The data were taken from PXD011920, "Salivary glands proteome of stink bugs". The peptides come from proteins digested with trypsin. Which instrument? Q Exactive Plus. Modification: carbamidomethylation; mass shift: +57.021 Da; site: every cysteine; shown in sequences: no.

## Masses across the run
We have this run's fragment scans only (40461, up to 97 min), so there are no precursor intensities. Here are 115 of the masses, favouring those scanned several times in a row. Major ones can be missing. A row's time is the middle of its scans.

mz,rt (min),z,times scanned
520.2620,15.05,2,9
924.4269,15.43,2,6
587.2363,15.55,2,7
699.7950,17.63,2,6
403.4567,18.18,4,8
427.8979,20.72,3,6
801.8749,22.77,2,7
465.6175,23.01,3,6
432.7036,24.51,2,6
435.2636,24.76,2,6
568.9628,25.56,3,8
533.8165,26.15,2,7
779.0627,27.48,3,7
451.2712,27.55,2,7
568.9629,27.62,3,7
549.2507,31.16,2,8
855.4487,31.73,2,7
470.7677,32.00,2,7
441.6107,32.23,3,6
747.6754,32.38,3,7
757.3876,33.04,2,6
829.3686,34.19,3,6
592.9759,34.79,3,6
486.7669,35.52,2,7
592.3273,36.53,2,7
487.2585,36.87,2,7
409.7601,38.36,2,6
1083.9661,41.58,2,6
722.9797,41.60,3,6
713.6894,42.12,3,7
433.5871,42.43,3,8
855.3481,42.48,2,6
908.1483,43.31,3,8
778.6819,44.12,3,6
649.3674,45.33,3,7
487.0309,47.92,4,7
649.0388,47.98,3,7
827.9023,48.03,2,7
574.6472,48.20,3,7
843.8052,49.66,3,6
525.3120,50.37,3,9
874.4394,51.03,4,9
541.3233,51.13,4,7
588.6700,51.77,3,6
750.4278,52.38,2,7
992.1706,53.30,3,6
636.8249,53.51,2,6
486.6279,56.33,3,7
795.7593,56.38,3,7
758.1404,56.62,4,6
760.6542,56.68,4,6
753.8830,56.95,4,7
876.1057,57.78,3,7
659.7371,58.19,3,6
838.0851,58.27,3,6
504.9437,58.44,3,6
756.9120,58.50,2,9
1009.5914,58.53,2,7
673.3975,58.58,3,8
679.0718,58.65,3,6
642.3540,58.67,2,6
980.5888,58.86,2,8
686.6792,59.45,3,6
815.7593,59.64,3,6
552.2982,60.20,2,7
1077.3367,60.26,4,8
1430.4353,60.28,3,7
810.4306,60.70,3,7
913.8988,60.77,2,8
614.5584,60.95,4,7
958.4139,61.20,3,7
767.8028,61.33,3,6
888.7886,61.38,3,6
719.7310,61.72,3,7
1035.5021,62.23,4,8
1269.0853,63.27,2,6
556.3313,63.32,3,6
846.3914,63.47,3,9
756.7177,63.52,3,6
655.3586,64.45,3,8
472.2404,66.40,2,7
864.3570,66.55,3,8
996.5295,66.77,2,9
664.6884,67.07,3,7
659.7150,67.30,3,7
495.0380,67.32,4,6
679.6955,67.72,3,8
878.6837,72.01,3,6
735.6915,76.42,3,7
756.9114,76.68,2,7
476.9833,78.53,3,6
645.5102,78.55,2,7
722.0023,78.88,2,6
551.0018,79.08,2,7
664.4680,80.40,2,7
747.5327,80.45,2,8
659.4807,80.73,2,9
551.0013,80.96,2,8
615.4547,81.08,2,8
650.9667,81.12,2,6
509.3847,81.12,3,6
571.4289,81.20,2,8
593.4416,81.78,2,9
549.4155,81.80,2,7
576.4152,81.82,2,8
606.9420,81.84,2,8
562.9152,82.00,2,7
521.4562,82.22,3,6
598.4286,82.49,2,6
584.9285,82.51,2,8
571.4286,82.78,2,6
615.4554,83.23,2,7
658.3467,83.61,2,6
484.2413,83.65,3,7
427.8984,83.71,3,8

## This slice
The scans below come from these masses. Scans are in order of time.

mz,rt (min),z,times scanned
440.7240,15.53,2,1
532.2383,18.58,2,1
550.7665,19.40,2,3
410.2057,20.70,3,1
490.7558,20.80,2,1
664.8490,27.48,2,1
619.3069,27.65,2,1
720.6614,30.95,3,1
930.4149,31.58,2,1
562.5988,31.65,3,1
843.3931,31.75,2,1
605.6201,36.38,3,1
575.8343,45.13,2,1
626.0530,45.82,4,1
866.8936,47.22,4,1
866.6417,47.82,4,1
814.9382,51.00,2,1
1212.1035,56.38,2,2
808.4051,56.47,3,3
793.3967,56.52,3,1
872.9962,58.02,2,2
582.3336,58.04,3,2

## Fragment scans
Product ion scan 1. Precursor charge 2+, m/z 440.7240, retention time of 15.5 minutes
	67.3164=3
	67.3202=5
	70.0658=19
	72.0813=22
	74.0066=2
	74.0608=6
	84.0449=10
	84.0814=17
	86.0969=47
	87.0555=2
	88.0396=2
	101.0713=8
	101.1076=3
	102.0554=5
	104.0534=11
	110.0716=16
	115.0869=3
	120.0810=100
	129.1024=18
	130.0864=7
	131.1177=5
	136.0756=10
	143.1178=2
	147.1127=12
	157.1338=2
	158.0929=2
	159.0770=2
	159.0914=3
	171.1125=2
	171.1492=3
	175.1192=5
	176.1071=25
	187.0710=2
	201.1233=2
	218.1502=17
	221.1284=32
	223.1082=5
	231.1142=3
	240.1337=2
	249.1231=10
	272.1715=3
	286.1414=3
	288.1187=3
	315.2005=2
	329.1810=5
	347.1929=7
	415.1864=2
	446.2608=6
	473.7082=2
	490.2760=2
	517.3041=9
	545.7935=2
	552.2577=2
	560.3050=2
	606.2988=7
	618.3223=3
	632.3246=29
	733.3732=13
Annotation: 147.1127 = y1 +K | 218.1502 = y2 +A | 347.1929 = y3 +E | 446.2608 = y4 +V | 632.3246 = y6 +DA | 733.3732 = y7 +T | 249.1231 = b2 +FT | 129.1024 = y1-H2O | 130.0864 = y1-NH3 | 201.1233 = y2-NH3 | 329.1810 = y3-H2O | 231.1142 = b2-H2O | 221.1284 = a2 | 143.1178 = internal-AV-CO | 159.0770 = internal-DA-CO | 171.1125 = internal-AV | 187.0710 = internal-DA | 286.1414 = internal-DAV | 288.1187 = internal-TDA | 72.0813 = imm(V) | 74.0608 = imm(T) | 84.0449 = imm(E-H2O) | 84.0814 = imm(K-NH3) | 88.0396 = imm(D) | 101.1076 = imm(K) | 102.0554 = imm(E) | 120.0810 = imm(F)
Shortlist: {"FTDAVEAK": 0.99}

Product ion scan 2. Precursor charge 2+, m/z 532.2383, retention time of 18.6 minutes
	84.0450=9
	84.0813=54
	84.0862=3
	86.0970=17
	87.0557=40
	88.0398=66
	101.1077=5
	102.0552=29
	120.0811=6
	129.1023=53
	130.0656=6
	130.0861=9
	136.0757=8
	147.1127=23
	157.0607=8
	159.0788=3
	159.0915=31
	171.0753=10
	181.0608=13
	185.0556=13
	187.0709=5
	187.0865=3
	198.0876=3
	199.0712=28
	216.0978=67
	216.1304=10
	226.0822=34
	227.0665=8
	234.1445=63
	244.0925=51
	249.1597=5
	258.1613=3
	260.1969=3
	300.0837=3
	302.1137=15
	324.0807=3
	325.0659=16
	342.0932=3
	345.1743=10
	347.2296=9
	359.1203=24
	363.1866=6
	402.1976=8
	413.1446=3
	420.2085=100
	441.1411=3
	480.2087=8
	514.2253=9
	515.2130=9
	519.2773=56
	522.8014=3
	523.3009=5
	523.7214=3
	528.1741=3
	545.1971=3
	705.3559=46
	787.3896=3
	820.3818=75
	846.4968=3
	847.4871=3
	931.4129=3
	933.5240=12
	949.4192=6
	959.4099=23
Annotation: 147.1127 = y1 +K | 234.1445 = y2 +S | 363.1866 = y3 +E | 420.2085 = y4 +G | 519.2773 = y5 +V | 705.3559 = y6 +W | 820.3818 = y7 +D | 949.4192 = y8 +E | 244.0925 = b2 +NE | 359.1203 = b3 +D | 545.1971 = b4 +W | 129.1023 = y1-H2O | 130.0861 = y1-NH3 | 345.1743 = y3-H2O | 402.1976 = y4-H2O | 931.4129 = y8-H2O | 226.0822 = b2-H2O | 227.0665 = b2-NH3 | 342.0932 = b3-NH3 | 528.1741 = b4-NH3 | 87.0557 = a1 | 216.0978 = a2 | 523.7214 = precursor-NH3^2+ | 187.0709 = internal-GE | 302.1137 = internal-DW | 84.0450 = imm(E-H2O) | 84.0813 = imm(K-NH3) | 88.0398 = imm(D) | 101.1077 = imm(K) | 102.0552 = imm(E) | 159.0915 = imm(W)
Shortlist: {"NEDWVGESK": 0.99}

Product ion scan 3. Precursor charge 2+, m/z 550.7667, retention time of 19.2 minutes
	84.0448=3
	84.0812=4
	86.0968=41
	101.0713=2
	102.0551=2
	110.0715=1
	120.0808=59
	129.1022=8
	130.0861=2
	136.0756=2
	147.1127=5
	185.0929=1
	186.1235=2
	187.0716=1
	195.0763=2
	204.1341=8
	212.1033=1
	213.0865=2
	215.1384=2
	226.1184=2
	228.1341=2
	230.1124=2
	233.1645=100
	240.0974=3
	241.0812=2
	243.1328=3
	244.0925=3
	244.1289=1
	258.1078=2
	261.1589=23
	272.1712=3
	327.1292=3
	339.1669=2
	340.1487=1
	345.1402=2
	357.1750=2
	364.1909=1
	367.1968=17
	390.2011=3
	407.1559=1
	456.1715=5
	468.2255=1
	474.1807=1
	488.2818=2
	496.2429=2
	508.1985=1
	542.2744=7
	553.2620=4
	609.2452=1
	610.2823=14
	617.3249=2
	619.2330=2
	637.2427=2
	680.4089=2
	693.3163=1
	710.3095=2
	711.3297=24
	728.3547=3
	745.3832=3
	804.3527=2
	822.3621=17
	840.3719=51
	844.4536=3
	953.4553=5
Annotation: none
Shortlist: none found

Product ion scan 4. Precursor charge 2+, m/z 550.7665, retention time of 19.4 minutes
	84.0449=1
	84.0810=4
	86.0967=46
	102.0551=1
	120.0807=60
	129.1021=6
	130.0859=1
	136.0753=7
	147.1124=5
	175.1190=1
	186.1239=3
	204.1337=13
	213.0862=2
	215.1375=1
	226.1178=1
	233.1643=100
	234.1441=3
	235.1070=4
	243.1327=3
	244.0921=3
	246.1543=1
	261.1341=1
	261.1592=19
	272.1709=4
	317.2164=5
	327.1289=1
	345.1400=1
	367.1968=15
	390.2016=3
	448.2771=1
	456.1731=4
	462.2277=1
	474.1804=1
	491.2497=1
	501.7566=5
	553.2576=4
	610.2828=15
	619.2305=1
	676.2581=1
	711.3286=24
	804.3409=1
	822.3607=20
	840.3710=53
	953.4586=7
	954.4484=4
Annotation: none
Shortlist: none found

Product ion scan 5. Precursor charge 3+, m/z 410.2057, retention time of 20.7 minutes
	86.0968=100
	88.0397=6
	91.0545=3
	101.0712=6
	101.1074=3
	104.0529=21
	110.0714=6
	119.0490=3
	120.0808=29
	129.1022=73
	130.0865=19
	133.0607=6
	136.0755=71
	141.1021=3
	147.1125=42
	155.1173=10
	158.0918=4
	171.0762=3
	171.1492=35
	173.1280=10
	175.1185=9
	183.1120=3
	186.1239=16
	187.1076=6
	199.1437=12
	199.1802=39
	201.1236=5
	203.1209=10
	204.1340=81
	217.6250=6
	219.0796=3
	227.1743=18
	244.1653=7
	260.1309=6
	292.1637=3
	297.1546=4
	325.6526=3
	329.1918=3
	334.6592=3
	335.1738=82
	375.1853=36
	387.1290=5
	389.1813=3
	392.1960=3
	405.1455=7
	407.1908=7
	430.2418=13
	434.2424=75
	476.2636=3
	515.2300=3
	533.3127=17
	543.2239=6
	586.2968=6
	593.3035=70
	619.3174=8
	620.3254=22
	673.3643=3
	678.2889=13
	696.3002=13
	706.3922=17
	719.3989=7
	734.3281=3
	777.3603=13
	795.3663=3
Annotation: 147.1125 = y1 +K | 204.1340 = y2 +G | 335.1738 = y3 +M | 434.2424 = y4 +V | 217.6250 = y4^2+ | 533.3127 = y5 +V | 292.1637 = b2 +YK | 407.1908 = b3 +D | 696.3002 = b6 +MGT | 795.3663 = b7 +V | 129.1022 = y1-H2O | 130.0865 = y1-NH3 | 186.1239 = y2-H2O | 187.1076 = y2-NH3 | 673.3643 = y7-H2O | 389.1813 = b3-H2O | 678.2889 = b6-H2O | 777.3603 = b7-H2O | 171.1492 = internal-VV-CO | 173.1280 = internal-TV-CO | 183.1120 = internal-TV-H2O | 199.1437 = internal-VV | 201.1236 = internal-TV | 405.1455 = internal-DMGT | 88.0397 = imm(D) | 101.1074 = imm(K) | 104.0529 = imm(M) | 136.0755 = imm(Y)
Shortlist: {"YKDMGTVVMGK": 0.99}

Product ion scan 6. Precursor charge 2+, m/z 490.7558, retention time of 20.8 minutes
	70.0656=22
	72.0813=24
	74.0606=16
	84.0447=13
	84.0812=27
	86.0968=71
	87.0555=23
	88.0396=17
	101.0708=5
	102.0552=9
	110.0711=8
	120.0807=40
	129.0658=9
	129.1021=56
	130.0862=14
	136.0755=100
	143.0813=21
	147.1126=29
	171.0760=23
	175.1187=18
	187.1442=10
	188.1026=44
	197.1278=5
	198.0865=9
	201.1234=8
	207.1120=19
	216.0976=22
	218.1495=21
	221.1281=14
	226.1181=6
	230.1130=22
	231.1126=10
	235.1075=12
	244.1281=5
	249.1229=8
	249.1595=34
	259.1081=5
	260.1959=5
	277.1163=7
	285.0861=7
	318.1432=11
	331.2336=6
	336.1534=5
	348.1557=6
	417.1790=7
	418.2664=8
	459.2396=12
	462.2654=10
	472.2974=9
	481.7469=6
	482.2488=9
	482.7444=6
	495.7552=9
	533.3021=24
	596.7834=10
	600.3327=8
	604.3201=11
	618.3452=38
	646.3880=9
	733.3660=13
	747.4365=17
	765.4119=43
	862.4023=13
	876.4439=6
Annotation: 147.1126 = y1 +K | 218.1495 = y2 +A | 331.2336 = y3 +I | 418.2664 = y4 +S | 618.3452 = y6 +EA | 765.4119 = y7 +F | 216.0976 = b2 +NT | 129.1021 = y1-H2O | 130.0862 = y1-NH3 | 201.1234 = y2-NH3 | 600.3327 = y6-H2O | 198.0865 = b2-H2O | 87.0555 = a1 | 188.1026 = a2 | 481.7469 = precursor-H2O^2+ | 348.1557 = internal-FEA | 74.0606 = imm(T) | 84.0447 = imm(E-H2O) | 84.0812 = imm(K-NH3) | 86.0968 = imm(L/I) | 102.0552 = imm(E) | 120.0807 = imm(F)
Shortlist: {"NTFEASIAK": 0.95}

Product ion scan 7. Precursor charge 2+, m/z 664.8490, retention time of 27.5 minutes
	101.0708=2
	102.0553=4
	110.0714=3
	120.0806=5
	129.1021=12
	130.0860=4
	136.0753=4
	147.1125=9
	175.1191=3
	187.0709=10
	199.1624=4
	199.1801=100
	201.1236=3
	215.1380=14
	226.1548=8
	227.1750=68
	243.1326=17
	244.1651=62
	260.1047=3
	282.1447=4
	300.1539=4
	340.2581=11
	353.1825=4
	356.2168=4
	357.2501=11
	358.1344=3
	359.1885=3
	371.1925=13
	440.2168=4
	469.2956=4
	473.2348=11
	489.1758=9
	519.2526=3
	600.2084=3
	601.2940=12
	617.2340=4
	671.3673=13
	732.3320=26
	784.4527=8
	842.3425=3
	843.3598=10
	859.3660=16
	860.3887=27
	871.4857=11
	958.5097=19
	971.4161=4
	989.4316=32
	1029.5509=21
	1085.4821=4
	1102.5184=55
Annotation: 147.1125 = y1 +K | 244.1651 = y2 +P | 359.1885 = y3 +D | 473.2348 = y4 +N | 601.2940 = y5 +Q | 732.3320 = y6 +M | 860.3887 = y7 +Q | 989.4316 = y8 +E | 1102.5184 = y9 +L | 227.1750 = b2 +LI | 340.2581 = b3 +L | 469.2956 = b4 +E | 129.1021 = y1-H2O | 130.0860 = y1-NH3 | 226.1548 = y2-H2O | 843.3598 = y7-NH3 | 971.4161 = y8-H2O | 1085.4821 = y9-NH3 | 199.1801 = a2 | 215.1380 = internal-LE-CO | 243.1326 = internal-LE | 260.1047 = internal-QM | 353.1825 = internal-LEQ-H2O | 356.2168 = internal-ILE | 358.1344 = internal-QND | 371.1925 = internal-LEQ | 489.1758 = internal-MQND | 101.0708 = imm(Q) | 102.0553 = imm(E)
Shortlist: {"LILEQMQNDPK": 0.99}

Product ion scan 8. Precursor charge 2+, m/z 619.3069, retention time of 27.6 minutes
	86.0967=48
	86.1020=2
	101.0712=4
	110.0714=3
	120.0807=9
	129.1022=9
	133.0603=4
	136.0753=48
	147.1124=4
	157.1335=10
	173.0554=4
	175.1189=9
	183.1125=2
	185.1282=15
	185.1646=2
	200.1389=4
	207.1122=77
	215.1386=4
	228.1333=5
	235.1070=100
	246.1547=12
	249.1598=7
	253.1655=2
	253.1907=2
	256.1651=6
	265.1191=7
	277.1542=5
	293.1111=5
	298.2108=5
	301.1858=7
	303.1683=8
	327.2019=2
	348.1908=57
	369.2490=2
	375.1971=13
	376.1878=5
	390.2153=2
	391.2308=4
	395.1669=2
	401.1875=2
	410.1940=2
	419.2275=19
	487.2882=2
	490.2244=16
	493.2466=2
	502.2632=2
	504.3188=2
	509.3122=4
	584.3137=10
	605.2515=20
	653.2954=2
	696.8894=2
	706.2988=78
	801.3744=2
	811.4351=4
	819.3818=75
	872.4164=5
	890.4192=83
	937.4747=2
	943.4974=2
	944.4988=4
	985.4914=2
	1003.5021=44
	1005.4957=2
Annotation: 175.1189 = y1 +R | 246.1547 = y2 +A | 375.1971 = y3 +E | 490.2244 = y4 +D | 605.2515 = y5 +D | 706.2988 = y6 +T | 819.3818 = y7 +L | 410.1940 = y7^2+ | 890.4192 = y8 +A | 1003.5021 = y9 +L | 235.1070 = b2 +AY | 348.1908 = b3 +L | 419.2275 = b4 +A | 801.3744 = y7-H2O | 401.1875 = y7-H2O^2+ | 872.4164 = y8-H2O | 985.4914 = y9-H2O | 493.2466 = y9-H2O^2+ | 207.1122 = a2 | 391.2308 = a4 | 157.1335 = internal-LA-CO | 185.1282 = internal-LA | 215.1386 = internal-LT | 249.1598 = internal-YL-CO | 277.1542 = internal-YL | 298.2108 = internal-LAL | 86.0967 = imm(L/I) | 136.0753 = imm(Y)
Shortlist: {"AYLALTDDEAR": 0.99}

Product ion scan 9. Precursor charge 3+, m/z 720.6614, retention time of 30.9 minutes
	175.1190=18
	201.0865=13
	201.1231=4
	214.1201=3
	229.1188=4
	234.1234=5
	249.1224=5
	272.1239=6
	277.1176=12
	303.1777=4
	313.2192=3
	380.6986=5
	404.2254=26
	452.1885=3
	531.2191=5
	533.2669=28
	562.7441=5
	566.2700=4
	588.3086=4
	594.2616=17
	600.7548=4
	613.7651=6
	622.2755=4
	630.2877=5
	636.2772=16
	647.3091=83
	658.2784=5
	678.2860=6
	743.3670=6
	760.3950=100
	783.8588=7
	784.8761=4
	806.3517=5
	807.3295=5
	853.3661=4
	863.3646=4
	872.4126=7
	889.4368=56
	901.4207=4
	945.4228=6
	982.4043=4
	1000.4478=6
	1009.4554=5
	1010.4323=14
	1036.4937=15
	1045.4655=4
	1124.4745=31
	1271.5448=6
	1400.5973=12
Annotation: 175.1190 = y1 +R | 303.1777 = y2 +Q | 404.2254 = y3 +T | 533.2669 = y4 +E | 647.3091 = y5 +N | 760.3950 = y6 +L | 380.6986 = y6^2+ | 889.4368 = y7 +E | 1036.4937 = y8 +F | 1124.4745 = b11 | 1271.5448 = b12 +F | 630.2877 = y5-NH3 | 743.3670 = y6-NH3 | 872.4126 = y7-NH3 | 249.1224 = internal-FE-CO | 277.1176 = internal-FE
Shortlist: {"ASEGNYPNGFSFELNETQR": 0.90}

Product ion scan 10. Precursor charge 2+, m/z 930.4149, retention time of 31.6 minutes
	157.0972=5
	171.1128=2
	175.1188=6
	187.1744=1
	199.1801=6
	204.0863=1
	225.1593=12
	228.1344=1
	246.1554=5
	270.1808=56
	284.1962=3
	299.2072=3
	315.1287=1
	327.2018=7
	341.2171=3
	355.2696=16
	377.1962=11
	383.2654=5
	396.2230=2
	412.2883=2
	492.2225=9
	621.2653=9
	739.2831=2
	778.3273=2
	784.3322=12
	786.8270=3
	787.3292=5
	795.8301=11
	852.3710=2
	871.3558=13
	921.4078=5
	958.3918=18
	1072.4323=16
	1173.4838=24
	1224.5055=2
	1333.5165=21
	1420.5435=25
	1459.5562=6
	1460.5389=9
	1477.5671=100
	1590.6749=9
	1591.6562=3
Annotation: 175.1188 = y1 +R | 246.1554 = y2 +A | 377.1962 = y3 +M | 492.2225 = y4 +D | 621.2653 = y5 +E | 784.3322 = y6 +Y | 871.3558 = y7 +S | 958.3918 = y8 +S | 1072.4323 = y9 +N | 1173.4838 = y10 +T | 1333.5165 = y11 +C | 1420.5435 = y12 +S | 1477.5671 = y13 +G | 739.2831 = y13^2+ | 795.8301 = y14^2+ +I | 852.3710 = y15^2+ +L | 157.0972 = b2 +VG | 270.1808 = b3 +L | 383.2654 = b4 +I | 1459.5562 = y13-H2O | 1460.5389 = y13-NH3 | 786.8270 = y14-H2O^2+ | 355.2696 = a4 | 921.4078 = precursor-H2O^2+ | 171.1128 = internal-GL | 284.1962 = internal-GLI | 341.2171 = internal-GLIG | 787.3292 = y14-H2O^2+ isotope
Shortlist: {"VGLIGSCTNSSYEDMAR": 0.99}

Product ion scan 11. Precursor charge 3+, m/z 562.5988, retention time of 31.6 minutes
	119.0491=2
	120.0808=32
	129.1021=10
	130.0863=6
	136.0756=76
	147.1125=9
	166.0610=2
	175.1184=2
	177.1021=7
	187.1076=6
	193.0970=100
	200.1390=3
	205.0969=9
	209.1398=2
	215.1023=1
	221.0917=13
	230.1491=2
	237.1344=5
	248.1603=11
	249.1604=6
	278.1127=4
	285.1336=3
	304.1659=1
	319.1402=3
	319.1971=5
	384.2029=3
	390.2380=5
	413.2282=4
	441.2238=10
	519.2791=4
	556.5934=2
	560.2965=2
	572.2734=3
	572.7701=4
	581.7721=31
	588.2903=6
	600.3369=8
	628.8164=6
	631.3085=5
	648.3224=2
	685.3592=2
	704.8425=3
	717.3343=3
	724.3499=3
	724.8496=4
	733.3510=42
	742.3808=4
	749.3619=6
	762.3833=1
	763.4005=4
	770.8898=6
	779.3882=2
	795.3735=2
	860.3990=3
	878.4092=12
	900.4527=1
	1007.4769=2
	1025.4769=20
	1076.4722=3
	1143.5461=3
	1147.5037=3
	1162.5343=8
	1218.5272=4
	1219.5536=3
Annotation: 147.1125 = y1 +K | 248.1603 = y2 +T | 319.1971 = y3 +A | 390.2380 = y4 +A | 519.2791 = y5 +E | 648.3224 = y6 +E | 749.3619 = y7 +T | 878.4092 = y8 +E | 1025.4769 = y9 +F | 1162.5343 = y10 +H | 581.7721 = y10^2+ | 631.3085 = y11^2+ +V | 704.8425 = y12^2+ +F | 733.3510 = y13^2+ +G | 221.0917 = b2 +GY | 278.1127 = b3 +G | 129.1021 = y1-H2O | 130.0863 = y1-NH3 | 230.1491 = y2-H2O | 187.1076 = y4-NH3^2+ | 860.3990 = y8-H2O | 572.7701 = y10-H2O^2+ | 724.3499 = y13-H2O^2+ | 193.0970 = a2 | 556.5934 = precursor-H2O^3+ | 209.1398 = internal-VH-CO | 237.1344 = internal-VH | 285.1336 = internal-HF | 304.1659 = internal-GFV | 384.2029 = internal-FVH | 441.2238 = internal-GFVH | 120.0808 = imm(F) | 136.0756 = imm(Y) | 724.8496 = y13-H2O^2+ isotope
Shortlist: {"GYGFVHFETEEAATK": 0.99}
Probable second peptide in the scan: FGNIINEHYPLNEK [z=3] - 205.0969 = b2 | 319.1402 = b3 | 600.3369 = y5 | 763.4005 = y6 | 900.4527 = y7 | 1143.5461 = y9

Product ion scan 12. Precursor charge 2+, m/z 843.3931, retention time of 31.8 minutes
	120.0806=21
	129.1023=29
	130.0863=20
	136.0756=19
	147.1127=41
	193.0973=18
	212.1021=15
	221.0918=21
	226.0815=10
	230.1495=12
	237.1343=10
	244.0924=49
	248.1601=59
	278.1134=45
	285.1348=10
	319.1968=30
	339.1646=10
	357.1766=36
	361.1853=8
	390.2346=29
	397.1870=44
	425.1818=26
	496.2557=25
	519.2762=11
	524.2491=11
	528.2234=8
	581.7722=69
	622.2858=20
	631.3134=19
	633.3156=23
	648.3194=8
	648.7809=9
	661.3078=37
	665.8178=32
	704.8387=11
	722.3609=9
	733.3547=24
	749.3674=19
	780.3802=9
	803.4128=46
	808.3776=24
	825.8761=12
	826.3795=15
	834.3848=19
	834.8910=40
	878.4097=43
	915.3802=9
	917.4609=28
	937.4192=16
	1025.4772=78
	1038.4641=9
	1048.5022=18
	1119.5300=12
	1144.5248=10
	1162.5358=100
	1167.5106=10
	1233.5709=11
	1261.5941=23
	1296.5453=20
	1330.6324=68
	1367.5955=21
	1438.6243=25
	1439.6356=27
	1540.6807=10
Same neutral mass as scan 11, at another charge and at about the same time. Recurring here: that scan's y6, y7, y8, y9, y10, y10^2+, y12^2+ and y13^2+.
Annotation: 147.1127 = y1 +K | 248.1601 = y2 +T | 319.1968 = y3 +A | 390.2346 = y4 +A | 519.2762 = y5 +E | 648.3194 = y6 +E | 749.3674 = y7 +T | 878.4097 = y8 +E | 1025.4772 = y9 +F | 1162.5358 = y10 +H | 581.7722 = y10^2+ | 1261.5941 = y11 +V | 704.8387 = y12^2+ +F | 733.3547 = y13^2+ +G | 221.0918 = b2 +GY | 278.1134 = b3 +G | 425.1818 = b4 +F | 524.2491 = b5 +V | 661.3078 = b6 +H | 808.3776 = b7 +F | 937.4192 = b8 +E | 1038.4641 = b9 +T | 1167.5106 = b10 +E | 1296.5453 = b11 +E | 648.7809 = b11^2+ | 1367.5955 = b12 +A | 1438.6243 = b13 +A | 129.1023 = y1-H2O | 130.0863 = y1-NH3 | 230.1495 = y2-H2O | 1144.5248 = y10-H2O | 193.0973 = a2 | 397.1870 = a4 | 496.2557 = a5 | 633.3156 = a6 | 780.3802 = a7 | 834.3848 = precursor-H2O^2+ | 237.1343 = internal-VH | 285.1348 = internal-HF | 120.0806 = imm(F) | 136.0756 = imm(Y) | 1439.6356 = b13 isotope
Shortlist: {"GYGFVHFETEEAATK": 0.99}

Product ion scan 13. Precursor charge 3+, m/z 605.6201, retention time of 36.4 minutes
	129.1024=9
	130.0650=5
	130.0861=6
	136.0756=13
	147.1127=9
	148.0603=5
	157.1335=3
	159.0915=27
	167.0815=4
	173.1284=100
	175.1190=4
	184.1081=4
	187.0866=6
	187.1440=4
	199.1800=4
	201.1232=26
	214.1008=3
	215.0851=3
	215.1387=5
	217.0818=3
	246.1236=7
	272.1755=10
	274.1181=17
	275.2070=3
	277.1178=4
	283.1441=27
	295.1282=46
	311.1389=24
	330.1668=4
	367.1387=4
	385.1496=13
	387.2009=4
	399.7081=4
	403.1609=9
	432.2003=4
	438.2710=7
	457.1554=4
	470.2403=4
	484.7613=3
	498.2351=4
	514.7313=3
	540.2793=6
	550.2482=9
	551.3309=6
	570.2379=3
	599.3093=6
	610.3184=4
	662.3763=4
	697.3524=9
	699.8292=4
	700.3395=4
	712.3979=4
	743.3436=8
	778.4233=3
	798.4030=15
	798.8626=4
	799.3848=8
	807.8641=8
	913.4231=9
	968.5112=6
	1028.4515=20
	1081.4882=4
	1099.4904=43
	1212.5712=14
Annotation: 147.1127 = y1 +K | 275.2070 = y2 +K | 438.2710 = y3 +Y | 610.3184 = y5 +GD | 697.3524 = y6 +S | 798.4030 = y7 +T | 399.7081 = y7^2+ | 913.4231 = y8 +D | 1028.4515 = y9 +D | 514.7313 = y9^2+ | 1099.4904 = y10 +A | 550.2482 = y10^2+ | 1212.5712 = y11 +I | 699.8292 = y12^2+ +W | 743.3436 = y13^2+ +S | 807.8641 = y14^2+ +E | 201.1232 = b2 +SL | 330.1668 = b3 +E | 129.1024 = y1-H2O | 130.0861 = y1-NH3 | 1081.4882 = y10-H2O | 798.8626 = y14-H2O^2+ | 173.1284 = a2 | 217.0818 = internal-ES | 246.1236 = internal-SW-CO | 274.1181 = internal-SW | 385.1496 = internal-ESW-H2O | 387.2009 = internal-SWI | 403.1609 = internal-ESW | 136.0756 = imm(Y) | 159.0915 = imm(W)
Shortlist: {"SLESWIADDTSGDYKK": 0.99}

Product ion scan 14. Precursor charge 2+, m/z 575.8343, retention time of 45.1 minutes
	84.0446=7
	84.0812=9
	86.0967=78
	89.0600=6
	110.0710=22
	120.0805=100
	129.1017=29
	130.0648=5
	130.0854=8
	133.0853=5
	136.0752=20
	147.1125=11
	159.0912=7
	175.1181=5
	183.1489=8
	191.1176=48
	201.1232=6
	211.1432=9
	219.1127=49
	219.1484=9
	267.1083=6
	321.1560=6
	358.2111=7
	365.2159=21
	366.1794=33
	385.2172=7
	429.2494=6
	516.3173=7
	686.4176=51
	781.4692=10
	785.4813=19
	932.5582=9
Annotation: 147.1125 = y1 +K | 516.3173 = y4 +LQQ | 686.4176 = y6 +GL | 785.4813 = y7 +V | 932.5582 = y8 +F | 219.1127 = b2 +AF | 366.1794 = b3 +F | 129.1017 = y1-H2O | 130.0854 = y1-NH3 | 385.2172 = y3-H2O | 191.1176 = a2 | 84.0446 = imm(Q-NH3) | 84.0812 = imm(K-NH3) | 86.0967 = imm(L/I) | 120.0805 = imm(F)
Shortlist: {"AFFVGLLQQK": 0.99}

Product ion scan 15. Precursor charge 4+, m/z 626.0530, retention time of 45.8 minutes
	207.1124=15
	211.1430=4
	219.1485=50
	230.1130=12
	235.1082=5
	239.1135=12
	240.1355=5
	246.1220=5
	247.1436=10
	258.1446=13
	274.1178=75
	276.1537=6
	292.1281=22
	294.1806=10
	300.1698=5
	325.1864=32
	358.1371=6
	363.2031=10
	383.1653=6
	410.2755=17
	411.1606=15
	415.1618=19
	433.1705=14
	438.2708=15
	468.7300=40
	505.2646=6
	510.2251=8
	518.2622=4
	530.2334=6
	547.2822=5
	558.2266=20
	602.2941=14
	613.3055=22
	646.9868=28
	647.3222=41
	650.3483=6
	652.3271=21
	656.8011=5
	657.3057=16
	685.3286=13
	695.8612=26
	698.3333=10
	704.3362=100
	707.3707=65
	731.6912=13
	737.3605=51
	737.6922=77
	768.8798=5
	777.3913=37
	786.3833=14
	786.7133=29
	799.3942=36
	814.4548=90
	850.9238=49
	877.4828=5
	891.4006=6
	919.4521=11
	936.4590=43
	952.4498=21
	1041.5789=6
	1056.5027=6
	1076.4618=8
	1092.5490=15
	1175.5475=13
Annotation: 276.1537 = y2 +EK | 505.2646 = y4 +TQ | 652.3271 = y5 +F | 799.3942 = y6 +F | 936.4590 = y7 +H | 468.7300 = y7^2+ | 518.2622 = y8^2+ +V | 1092.5490 = y9 +G | 695.8612 = y12^2+ +GLQ | 777.3913 = y13^2+ +Y | 850.9238 = y14^2+ +F | 919.4521 = y15^2+ +H | 613.3055 = y15^3+ | 646.9868 = y16^3+ +T | 685.3286 = y17^3+ +D | 704.3362 = y18^3+ +G | 737.3605 = y19^3+ +V | 786.3833 = y20^3+ +F | 292.1281 = b3 +GSF | 258.1446 = y2-H2O | 602.2941 = y10-NH3^2+ | 768.8798 = y13-NH3^2+ | 274.1178 = b3-H2O | 207.1124 = internal-SF-CO | 219.1485 = internal-FV-CO | 230.1130 = internal-TQ | 235.1082 = internal-SF | 239.1135 = internal-TH | 247.1436 = internal-FV | 411.1606 = internal-GDTH | 647.3222 = y16^3+ isotope | 737.6922 = y19^3+ isotope | 786.7133 = y20^3+ isotope
Shortlist: {"GSFVGDTHFYGLQGVHFFTQEK": 0.99}

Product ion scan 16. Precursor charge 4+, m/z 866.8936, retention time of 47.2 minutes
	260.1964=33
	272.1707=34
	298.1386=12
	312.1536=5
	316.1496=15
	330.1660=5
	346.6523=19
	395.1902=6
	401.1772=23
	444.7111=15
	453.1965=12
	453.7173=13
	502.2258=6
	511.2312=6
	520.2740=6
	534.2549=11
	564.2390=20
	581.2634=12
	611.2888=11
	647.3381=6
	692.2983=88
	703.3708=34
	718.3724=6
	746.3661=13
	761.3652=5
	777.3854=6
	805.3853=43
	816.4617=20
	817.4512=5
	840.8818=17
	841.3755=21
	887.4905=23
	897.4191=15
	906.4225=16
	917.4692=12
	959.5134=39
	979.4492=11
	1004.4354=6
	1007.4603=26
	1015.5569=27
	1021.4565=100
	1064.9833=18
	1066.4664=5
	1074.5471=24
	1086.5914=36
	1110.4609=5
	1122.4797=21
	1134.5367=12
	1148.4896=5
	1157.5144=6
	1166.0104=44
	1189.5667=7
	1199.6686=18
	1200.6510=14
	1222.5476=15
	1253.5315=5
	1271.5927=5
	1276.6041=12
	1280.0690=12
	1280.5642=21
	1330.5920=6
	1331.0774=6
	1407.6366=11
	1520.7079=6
Annotation: 260.1964 = y2 +LK | 959.5134 = y8 | 1074.5471 = y9 +N(+0.98) | 1189.5667 = y10 +D | 1276.6041 = y11 +S | 1407.6366 = y12 +M | 1520.7079 = y13 +L | 840.8818 = y14^2+ +C | 897.4191 = y15^2+ +L | 1007.4603 = y17^2+ +GY | 1064.9833 = y18^2+ +D | 1122.4797 = y19^2+ +D | 1166.0104 = y20^2+ +S | 1222.5476 = y21^2+ +I | 1280.0690 = y22^2+ +D | 1330.5920 = y23^2+ +T | 401.1772 = b3 +RED | 564.2390 = b4 +Y | 692.2983 = b5 +Q | 346.6523 = b5^2+ | 805.3853 = b6 +L | 906.4225 = b7 +T | 453.7173 = b7^2+ | 1021.4565 = b8 +D | 511.2312 = b8^2+ | 1134.5367 = b9 +I | 611.2888 = b10^2+ +S | 1253.5315 = b21^2+ | 444.7111 = b7-H2O^2+ | 1004.4354 = b8-NH3 | 502.2258 = b8-H2O^2+ | 777.3854 = a6 | 298.1386 = internal-DIS-H2O | 312.1536 = internal-LTD-H2O | 316.1496 = internal-DIS | 330.1660 = internal-LTD | 1280.5642 = y22^2+ isotope
Shortlist: {"REDYQLTDISDDGYLCLMSDN(+0.98)GELREDLK": 0.99}

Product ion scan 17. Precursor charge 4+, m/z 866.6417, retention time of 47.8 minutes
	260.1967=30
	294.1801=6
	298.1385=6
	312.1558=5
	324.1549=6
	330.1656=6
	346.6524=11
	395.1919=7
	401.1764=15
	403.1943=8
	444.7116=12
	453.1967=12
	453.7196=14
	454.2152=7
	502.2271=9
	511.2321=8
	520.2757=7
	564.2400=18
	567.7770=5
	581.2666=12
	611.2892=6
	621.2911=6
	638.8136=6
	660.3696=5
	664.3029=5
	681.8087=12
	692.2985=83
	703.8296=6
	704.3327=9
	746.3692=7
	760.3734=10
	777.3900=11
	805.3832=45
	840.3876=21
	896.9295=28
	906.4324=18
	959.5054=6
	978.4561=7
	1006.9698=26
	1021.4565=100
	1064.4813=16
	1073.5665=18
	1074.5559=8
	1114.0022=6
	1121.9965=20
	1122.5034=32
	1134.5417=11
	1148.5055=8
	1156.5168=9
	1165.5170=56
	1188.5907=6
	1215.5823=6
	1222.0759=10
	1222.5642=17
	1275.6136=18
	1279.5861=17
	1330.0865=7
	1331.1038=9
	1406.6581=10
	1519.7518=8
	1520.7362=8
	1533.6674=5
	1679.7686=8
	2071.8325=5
Relative to scan 16, the neutral mass is about 1.01 Da lighter. Recurring here: that scan's b7, b7^2+, b8, b8^2+, b9, b10^2+, y2 and y8. Shifted by that mass, divided by the ion's charge: that scan's y11 to 1275.6136, y12 to 1406.6581, y14^2+ to 840.3876, y15^2+ to 896.9295, y17^2+ to 1006.9698.
Annotation: 260.1967 = y2 +LK | 660.3696 = y5 +RED | 959.5054 = y8 +GEL | 1073.5665 = y9 +N | 1188.5907 = y10 +D | 1275.6136 = y11 +S | 1406.6581 = y12 +M | 703.8296 = y12^2+ | 1519.7518 = y13 +L | 760.3734 = y13^2+ | 1679.7686 = y14 +C | 840.3876 = y14^2+ | 896.9295 = y15^2+ +L | 978.4561 = y16^2+ +Y | 1006.9698 = y17^2+ +G | 1064.4813 = y18^2+ +D | 1121.9965 = y19^2+ +D | 1165.5170 = y20^2+ +S | 1279.5861 = y22^2+ +DI | 1330.0865 = y23^2+ +T | 401.1764 = b3 +RED | 564.2400 = b4 +Y | 692.2985 = b5 +Q | 346.6524 = b5^2+ | 805.3832 = b6 +L | 403.1943 = b6^2+ | 906.4324 = b7 +T | 453.7196 = b7^2+ | 1021.4565 = b8 +D | 511.2321 = b8^2+ | 1134.5417 = b9 +I | 567.7770 = b9^2+ | 611.2892 = b10^2+ +S | 1156.5168 = y20-H2O^2+ | 444.7116 = b7-H2O^2+ | 502.2271 = b8-H2O^2+ | 664.3029 = a5 | 777.3900 = a6 | 312.1558 = internal-LTD-H2O | 330.1656 = internal-LTD | 704.3327 = y12^2+ isotope | 1122.5034 = y19^2+ isotope
Shortlist: {"REDYQLTDISDDGYLCLMSDNGELREDLK": 0.90}

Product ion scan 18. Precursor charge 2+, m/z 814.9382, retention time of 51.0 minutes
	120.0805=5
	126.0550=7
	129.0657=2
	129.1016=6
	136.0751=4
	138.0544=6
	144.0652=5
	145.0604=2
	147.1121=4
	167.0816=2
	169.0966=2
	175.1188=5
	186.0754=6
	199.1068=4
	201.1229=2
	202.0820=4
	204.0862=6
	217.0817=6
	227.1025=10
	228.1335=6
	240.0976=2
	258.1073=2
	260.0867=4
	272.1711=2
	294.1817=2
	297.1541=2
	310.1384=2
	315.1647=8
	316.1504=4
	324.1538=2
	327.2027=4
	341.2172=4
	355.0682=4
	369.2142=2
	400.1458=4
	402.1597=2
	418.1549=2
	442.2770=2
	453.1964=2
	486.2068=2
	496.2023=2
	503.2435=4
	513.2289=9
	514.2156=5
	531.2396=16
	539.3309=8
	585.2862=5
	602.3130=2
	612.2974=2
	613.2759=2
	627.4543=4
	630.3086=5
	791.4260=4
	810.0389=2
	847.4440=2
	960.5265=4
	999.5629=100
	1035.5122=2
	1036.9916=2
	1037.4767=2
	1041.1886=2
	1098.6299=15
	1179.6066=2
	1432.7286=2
Annotation: 175.1188 = y1 +R | 627.4543 = y5 | 999.5629 = y8 +PCD | 1098.6299 = y9 +V | 217.0817 = b2 +SE | 418.1549 = b4 +SN | 531.2396 = b5 +L | 630.3086 = b6 +V | 400.1458 = b4-H2O | 513.2289 = b5-H2O | 514.2156 = b5-NH3 | 612.2974 = b6-H2O | 613.2759 = b6-NH3 | 503.2435 = a5 | 602.3130 = a6 | 202.0820 = internal-SN | 228.1335 = internal-NL | 297.1541 = internal-SNL-H2O | 315.1647 = internal-SNL | 327.2027 = internal-NLV
Shortlist: {"SESNLVPCDILLLR": 0.90}

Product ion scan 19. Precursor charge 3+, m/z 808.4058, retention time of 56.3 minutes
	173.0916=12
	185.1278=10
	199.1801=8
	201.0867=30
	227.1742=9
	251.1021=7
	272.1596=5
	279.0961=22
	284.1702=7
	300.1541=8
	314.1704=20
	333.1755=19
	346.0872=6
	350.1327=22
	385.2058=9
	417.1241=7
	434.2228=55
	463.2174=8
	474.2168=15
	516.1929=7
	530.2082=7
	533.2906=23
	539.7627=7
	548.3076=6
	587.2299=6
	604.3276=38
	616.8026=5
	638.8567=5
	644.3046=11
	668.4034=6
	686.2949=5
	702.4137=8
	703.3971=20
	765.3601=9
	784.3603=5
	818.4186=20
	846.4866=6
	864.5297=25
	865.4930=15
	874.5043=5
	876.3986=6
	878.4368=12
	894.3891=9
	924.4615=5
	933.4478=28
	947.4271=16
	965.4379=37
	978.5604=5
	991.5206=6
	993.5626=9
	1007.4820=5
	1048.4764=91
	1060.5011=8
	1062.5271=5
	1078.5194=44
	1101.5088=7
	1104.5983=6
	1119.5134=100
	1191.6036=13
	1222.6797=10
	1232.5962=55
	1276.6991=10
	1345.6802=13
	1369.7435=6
Annotation: 333.1755 = y3 +GEK | 434.2228 = y4 +T | 533.2906 = y5 +V | 604.3276 = y6 +A | 703.3971 = y7 +V | 818.4186 = y8 +D | 933.4478 = y9 +D | 1048.4764 = y10 +D | 1119.5134 = y11 +A | 1232.5962 = y12 +L | 616.8026 = y12^2+ | 1345.6802 = y13 +I | 201.0867 = b2 +AE | 314.1704 = b3 +L | 385.2058 = b4 +A | 644.3046 = b6 +CV | 965.4379 = b9 +YSA | 1078.5194 = b10 +L | 1191.6036 = b11 +I | 1101.5088 = y11-H2O | 947.4271 = b9-H2O | 1060.5011 = b10-H2O | 173.0916 = a2 | 185.1278 = internal-LA | 199.1801 = internal-LI-CO | 227.1742 = internal-LI | 251.1021 = internal-YS | 272.1596 = internal-SAL | 300.1541 = internal-LAD | 346.0872 = internal-DDD | 417.1241 = internal-ADDD
Shortlist: {"AELACVYSALILADDDVAVTGEK": 0.99}

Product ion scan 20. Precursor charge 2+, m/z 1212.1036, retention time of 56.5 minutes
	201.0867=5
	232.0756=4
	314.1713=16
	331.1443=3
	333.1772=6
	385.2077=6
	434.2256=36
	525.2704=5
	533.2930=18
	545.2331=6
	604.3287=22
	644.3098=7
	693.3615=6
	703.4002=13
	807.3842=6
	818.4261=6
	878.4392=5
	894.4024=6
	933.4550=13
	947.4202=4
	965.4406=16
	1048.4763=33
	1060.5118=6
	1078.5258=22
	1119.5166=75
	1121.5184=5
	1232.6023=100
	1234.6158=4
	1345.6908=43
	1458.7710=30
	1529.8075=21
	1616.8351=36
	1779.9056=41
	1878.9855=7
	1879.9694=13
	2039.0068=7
Same neutral mass as scan 19, in a different charge state and at about the same time. The peaks in common include scan 19's y6, y7, y8, y9, y10, y11, y12 and y13.
Annotation: 333.1772 = y3 +GEK | 434.2256 = y4 +T | 533.2930 = y5 +V | 604.3287 = y6 +A | 703.4002 = y7 +V | 818.4261 = y8 +D | 933.4550 = y9 +D | 1048.4763 = y10 +D | 1119.5166 = y11 +A | 1232.6023 = y12 +L | 1345.6908 = y13 +I | 1458.7710 = y14 +L | 1529.8075 = y15 +A | 1616.8351 = y16 +S | 1779.9056 = y17 +Y | 1878.9855 = y18 +V | 2039.0068 = y19 +C | 201.0867 = b2 +AE | 314.1713 = b3 +L | 385.2077 = b4 +A | 545.2331 = b5 +C | 644.3098 = b6 +V | 894.4024 = b8 +YS | 965.4406 = b9 +A | 1078.5258 = b10 +L | 947.4202 = b9-H2O | 1060.5118 = b10-H2O | 232.0756 = internal-AC | 331.1443 = internal-ACV
Shortlist: {"AELACVYSALILADDDVAVTGEK": 0.99}

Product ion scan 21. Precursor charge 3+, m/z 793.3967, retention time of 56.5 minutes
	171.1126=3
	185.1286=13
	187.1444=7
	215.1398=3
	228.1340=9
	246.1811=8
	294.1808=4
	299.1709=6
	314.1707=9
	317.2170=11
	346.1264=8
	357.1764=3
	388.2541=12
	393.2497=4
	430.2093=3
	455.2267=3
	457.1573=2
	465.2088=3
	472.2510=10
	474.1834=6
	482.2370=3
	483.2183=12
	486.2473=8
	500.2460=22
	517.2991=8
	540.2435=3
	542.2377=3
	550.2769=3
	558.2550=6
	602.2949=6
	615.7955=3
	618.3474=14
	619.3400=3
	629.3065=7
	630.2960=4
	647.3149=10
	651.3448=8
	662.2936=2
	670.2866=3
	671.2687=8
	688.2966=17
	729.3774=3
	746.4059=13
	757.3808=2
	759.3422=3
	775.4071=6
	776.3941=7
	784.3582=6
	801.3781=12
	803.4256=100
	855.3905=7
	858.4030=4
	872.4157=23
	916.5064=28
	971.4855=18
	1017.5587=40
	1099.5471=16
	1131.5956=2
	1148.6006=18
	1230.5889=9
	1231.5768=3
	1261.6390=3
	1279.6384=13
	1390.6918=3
Annotation: 246.1811 = y2 +VK | 317.2170 = y3 +A | 388.2541 = y4 +A | 517.2991 = y5 +E | 618.3474 = y6 +T | 746.4059 = y7 +Q | 803.4256 = y8 +G | 916.5064 = y9 +L | 1017.5587 = y10 +T | 1148.6006 = y11 +M | 1279.6384 = y12 +M | 185.1286 = b2 +LA | 314.1707 = b3 +E | 688.2966 = b6 +MNE | 801.3781 = b7 +I | 872.4157 = b8 +A | 971.4855 = b9 +V | 1099.5471 = b10 +Q | 1230.5889 = b11 +M | 729.3774 = y7-NH3 | 1261.6390 = y12-H2O | 670.2866 = b6-H2O | 671.2687 = b6-NH3 | 784.3582 = b7-NH3 | 855.3905 = b8-NH3 | 171.1126 = internal-AV | 187.1444 = internal-TL-CO | 215.1398 = internal-TL | 228.1340 = internal-VQ | 299.1709 = internal-AVQ | 357.1764 = internal-NEI | 430.2093 = internal-AVQM
Shortlist: {"LAEMNEIAVQMMTLGQTEAAVK": 0.99}

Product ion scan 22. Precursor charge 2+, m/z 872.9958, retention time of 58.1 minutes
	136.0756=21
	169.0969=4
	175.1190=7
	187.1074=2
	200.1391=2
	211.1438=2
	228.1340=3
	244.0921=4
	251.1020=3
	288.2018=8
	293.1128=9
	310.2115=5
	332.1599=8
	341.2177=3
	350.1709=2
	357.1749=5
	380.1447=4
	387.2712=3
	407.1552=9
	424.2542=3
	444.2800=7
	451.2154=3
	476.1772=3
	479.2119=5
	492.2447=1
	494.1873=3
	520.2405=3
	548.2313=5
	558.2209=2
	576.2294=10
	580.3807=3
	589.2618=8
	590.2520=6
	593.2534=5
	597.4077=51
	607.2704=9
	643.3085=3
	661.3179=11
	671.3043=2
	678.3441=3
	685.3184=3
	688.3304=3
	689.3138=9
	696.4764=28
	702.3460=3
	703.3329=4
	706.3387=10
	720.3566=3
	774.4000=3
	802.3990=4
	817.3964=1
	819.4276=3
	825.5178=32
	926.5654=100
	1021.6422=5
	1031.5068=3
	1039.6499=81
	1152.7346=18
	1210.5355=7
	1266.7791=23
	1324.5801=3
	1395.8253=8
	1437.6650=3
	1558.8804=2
Annotation: 175.1190 = y1 +R | 288.2018 = y2 +I | 387.2712 = y3 +V | 597.4077 = y5 +PL | 696.4764 = y6 +V | 825.5178 = y7 +E | 926.5654 = y8 +T | 1039.6499 = y9 +L | 1152.7346 = y10 +L | 1266.7791 = y11 +N | 1395.8253 = y12 +E | 1558.8804 = y13 +Y | 187.1074 = b2 +VS | 350.1709 = b3 +Y | 479.2119 = b4 +E | 593.2534 = b5 +N | 706.3387 = b6 +L | 819.4276 = b7 +L | 580.3807 = y5-NH3 | 1021.6422 = y9-H2O | 169.0969 = b2-H2O | 332.1599 = b3-H2O | 576.2294 = b5-NH3 | 688.3304 = b6-H2O | 689.3138 = b6-NH3 | 802.3990 = b7-NH3 | 1031.5068 = b9-H2O | 451.2154 = a4 | 678.3441 = a6 | 200.1391 = internal-NL-CO | 211.1438 = internal-PL | 228.1340 = internal-NL | 244.0921 = internal-EN | 251.1020 = internal-SY | 293.1128 = internal-YE | 310.2115 = internal-VPL | 341.2177 = internal-NLL | 357.1749 = internal-ENL | 380.1447 = internal-SYE | 407.1552 = internal-YEN | 494.1873 = internal-SYEN | 520.2405 = internal-YENL | 136.0756 = imm(Y)
Shortlist: {"VSYENLLTEVPLVIR": 0.99}

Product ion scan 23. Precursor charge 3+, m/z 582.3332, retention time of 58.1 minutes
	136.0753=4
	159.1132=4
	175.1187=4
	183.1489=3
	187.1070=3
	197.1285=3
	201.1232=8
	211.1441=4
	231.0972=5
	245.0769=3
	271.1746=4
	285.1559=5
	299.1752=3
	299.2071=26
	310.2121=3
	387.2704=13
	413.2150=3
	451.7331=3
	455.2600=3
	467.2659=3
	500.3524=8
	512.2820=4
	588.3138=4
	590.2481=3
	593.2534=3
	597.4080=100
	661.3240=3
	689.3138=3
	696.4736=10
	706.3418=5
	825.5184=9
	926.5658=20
Same neutral mass as scan 22, in a different charge state and at about the same time. The peaks in common include scan 22's b5, b6, y1, y3, y5, y6, y7 and y8.
Annotation: 175.1187 = y1 +R | 387.2704 = y3 +VI | 500.3524 = y4 +L | 597.4080 = y5 +P | 299.2071 = y5^2+ | 696.4736 = y6 +V | 825.5184 = y7 +E | 926.5658 = y8 +T | 187.1070 = b2 +VS | 593.2534 = b5 +YEN | 706.3418 = b6 +L | 271.1746 = y2-NH3 | 689.3138 = b6-NH3 | 159.1132 = a2 | 183.1489 = internal-PL-CO | 197.1285 = internal-VP | 211.1441 = internal-PL | 231.0972 = internal-TE | 310.2121 = internal-VPL | 136.0753 = imm(Y)
Shortlist: {"VSYENLLTEVPLVIR": 0.99}

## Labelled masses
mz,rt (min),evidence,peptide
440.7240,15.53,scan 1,FTDAVEAK
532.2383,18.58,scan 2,NEDWVGESK
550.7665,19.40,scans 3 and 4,unlabelled
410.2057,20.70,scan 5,YKDMGTVVMGK
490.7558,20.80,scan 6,NTFEASIAK
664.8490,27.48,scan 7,LILEQMQNDPK
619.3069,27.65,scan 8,AYLALTDDEAR
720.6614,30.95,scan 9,ASEGNYPNGFSFELNETQR
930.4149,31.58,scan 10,VGLIGSCTNSSYEDMAR
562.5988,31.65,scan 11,GYGFVHFETEEAATK
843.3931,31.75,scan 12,GYGFVHFETEEAATK
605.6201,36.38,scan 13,SLESWIADDTSGDYKK
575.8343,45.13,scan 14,AFFVGLLQQK
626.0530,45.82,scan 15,GSFVGDTHFYGLQGVHFFTQEK
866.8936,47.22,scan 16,REDYQLTDISDDGYLCLMSDN(+0.98)GELREDLK
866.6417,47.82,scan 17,REDYQLTDISDDGYLCLMSDNGELREDLK
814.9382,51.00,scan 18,SESNLVPCDILLLR
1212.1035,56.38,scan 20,AELACVYSALILADDDVAVTGEK
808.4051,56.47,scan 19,AELACVYSALILADDDVAVTGEK
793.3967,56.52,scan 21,LAEMNEIAVQMMTLGQTEAAVK
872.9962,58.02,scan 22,VSYENLLTEVPLVIR
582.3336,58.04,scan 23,VSYENLLTEVPLVIR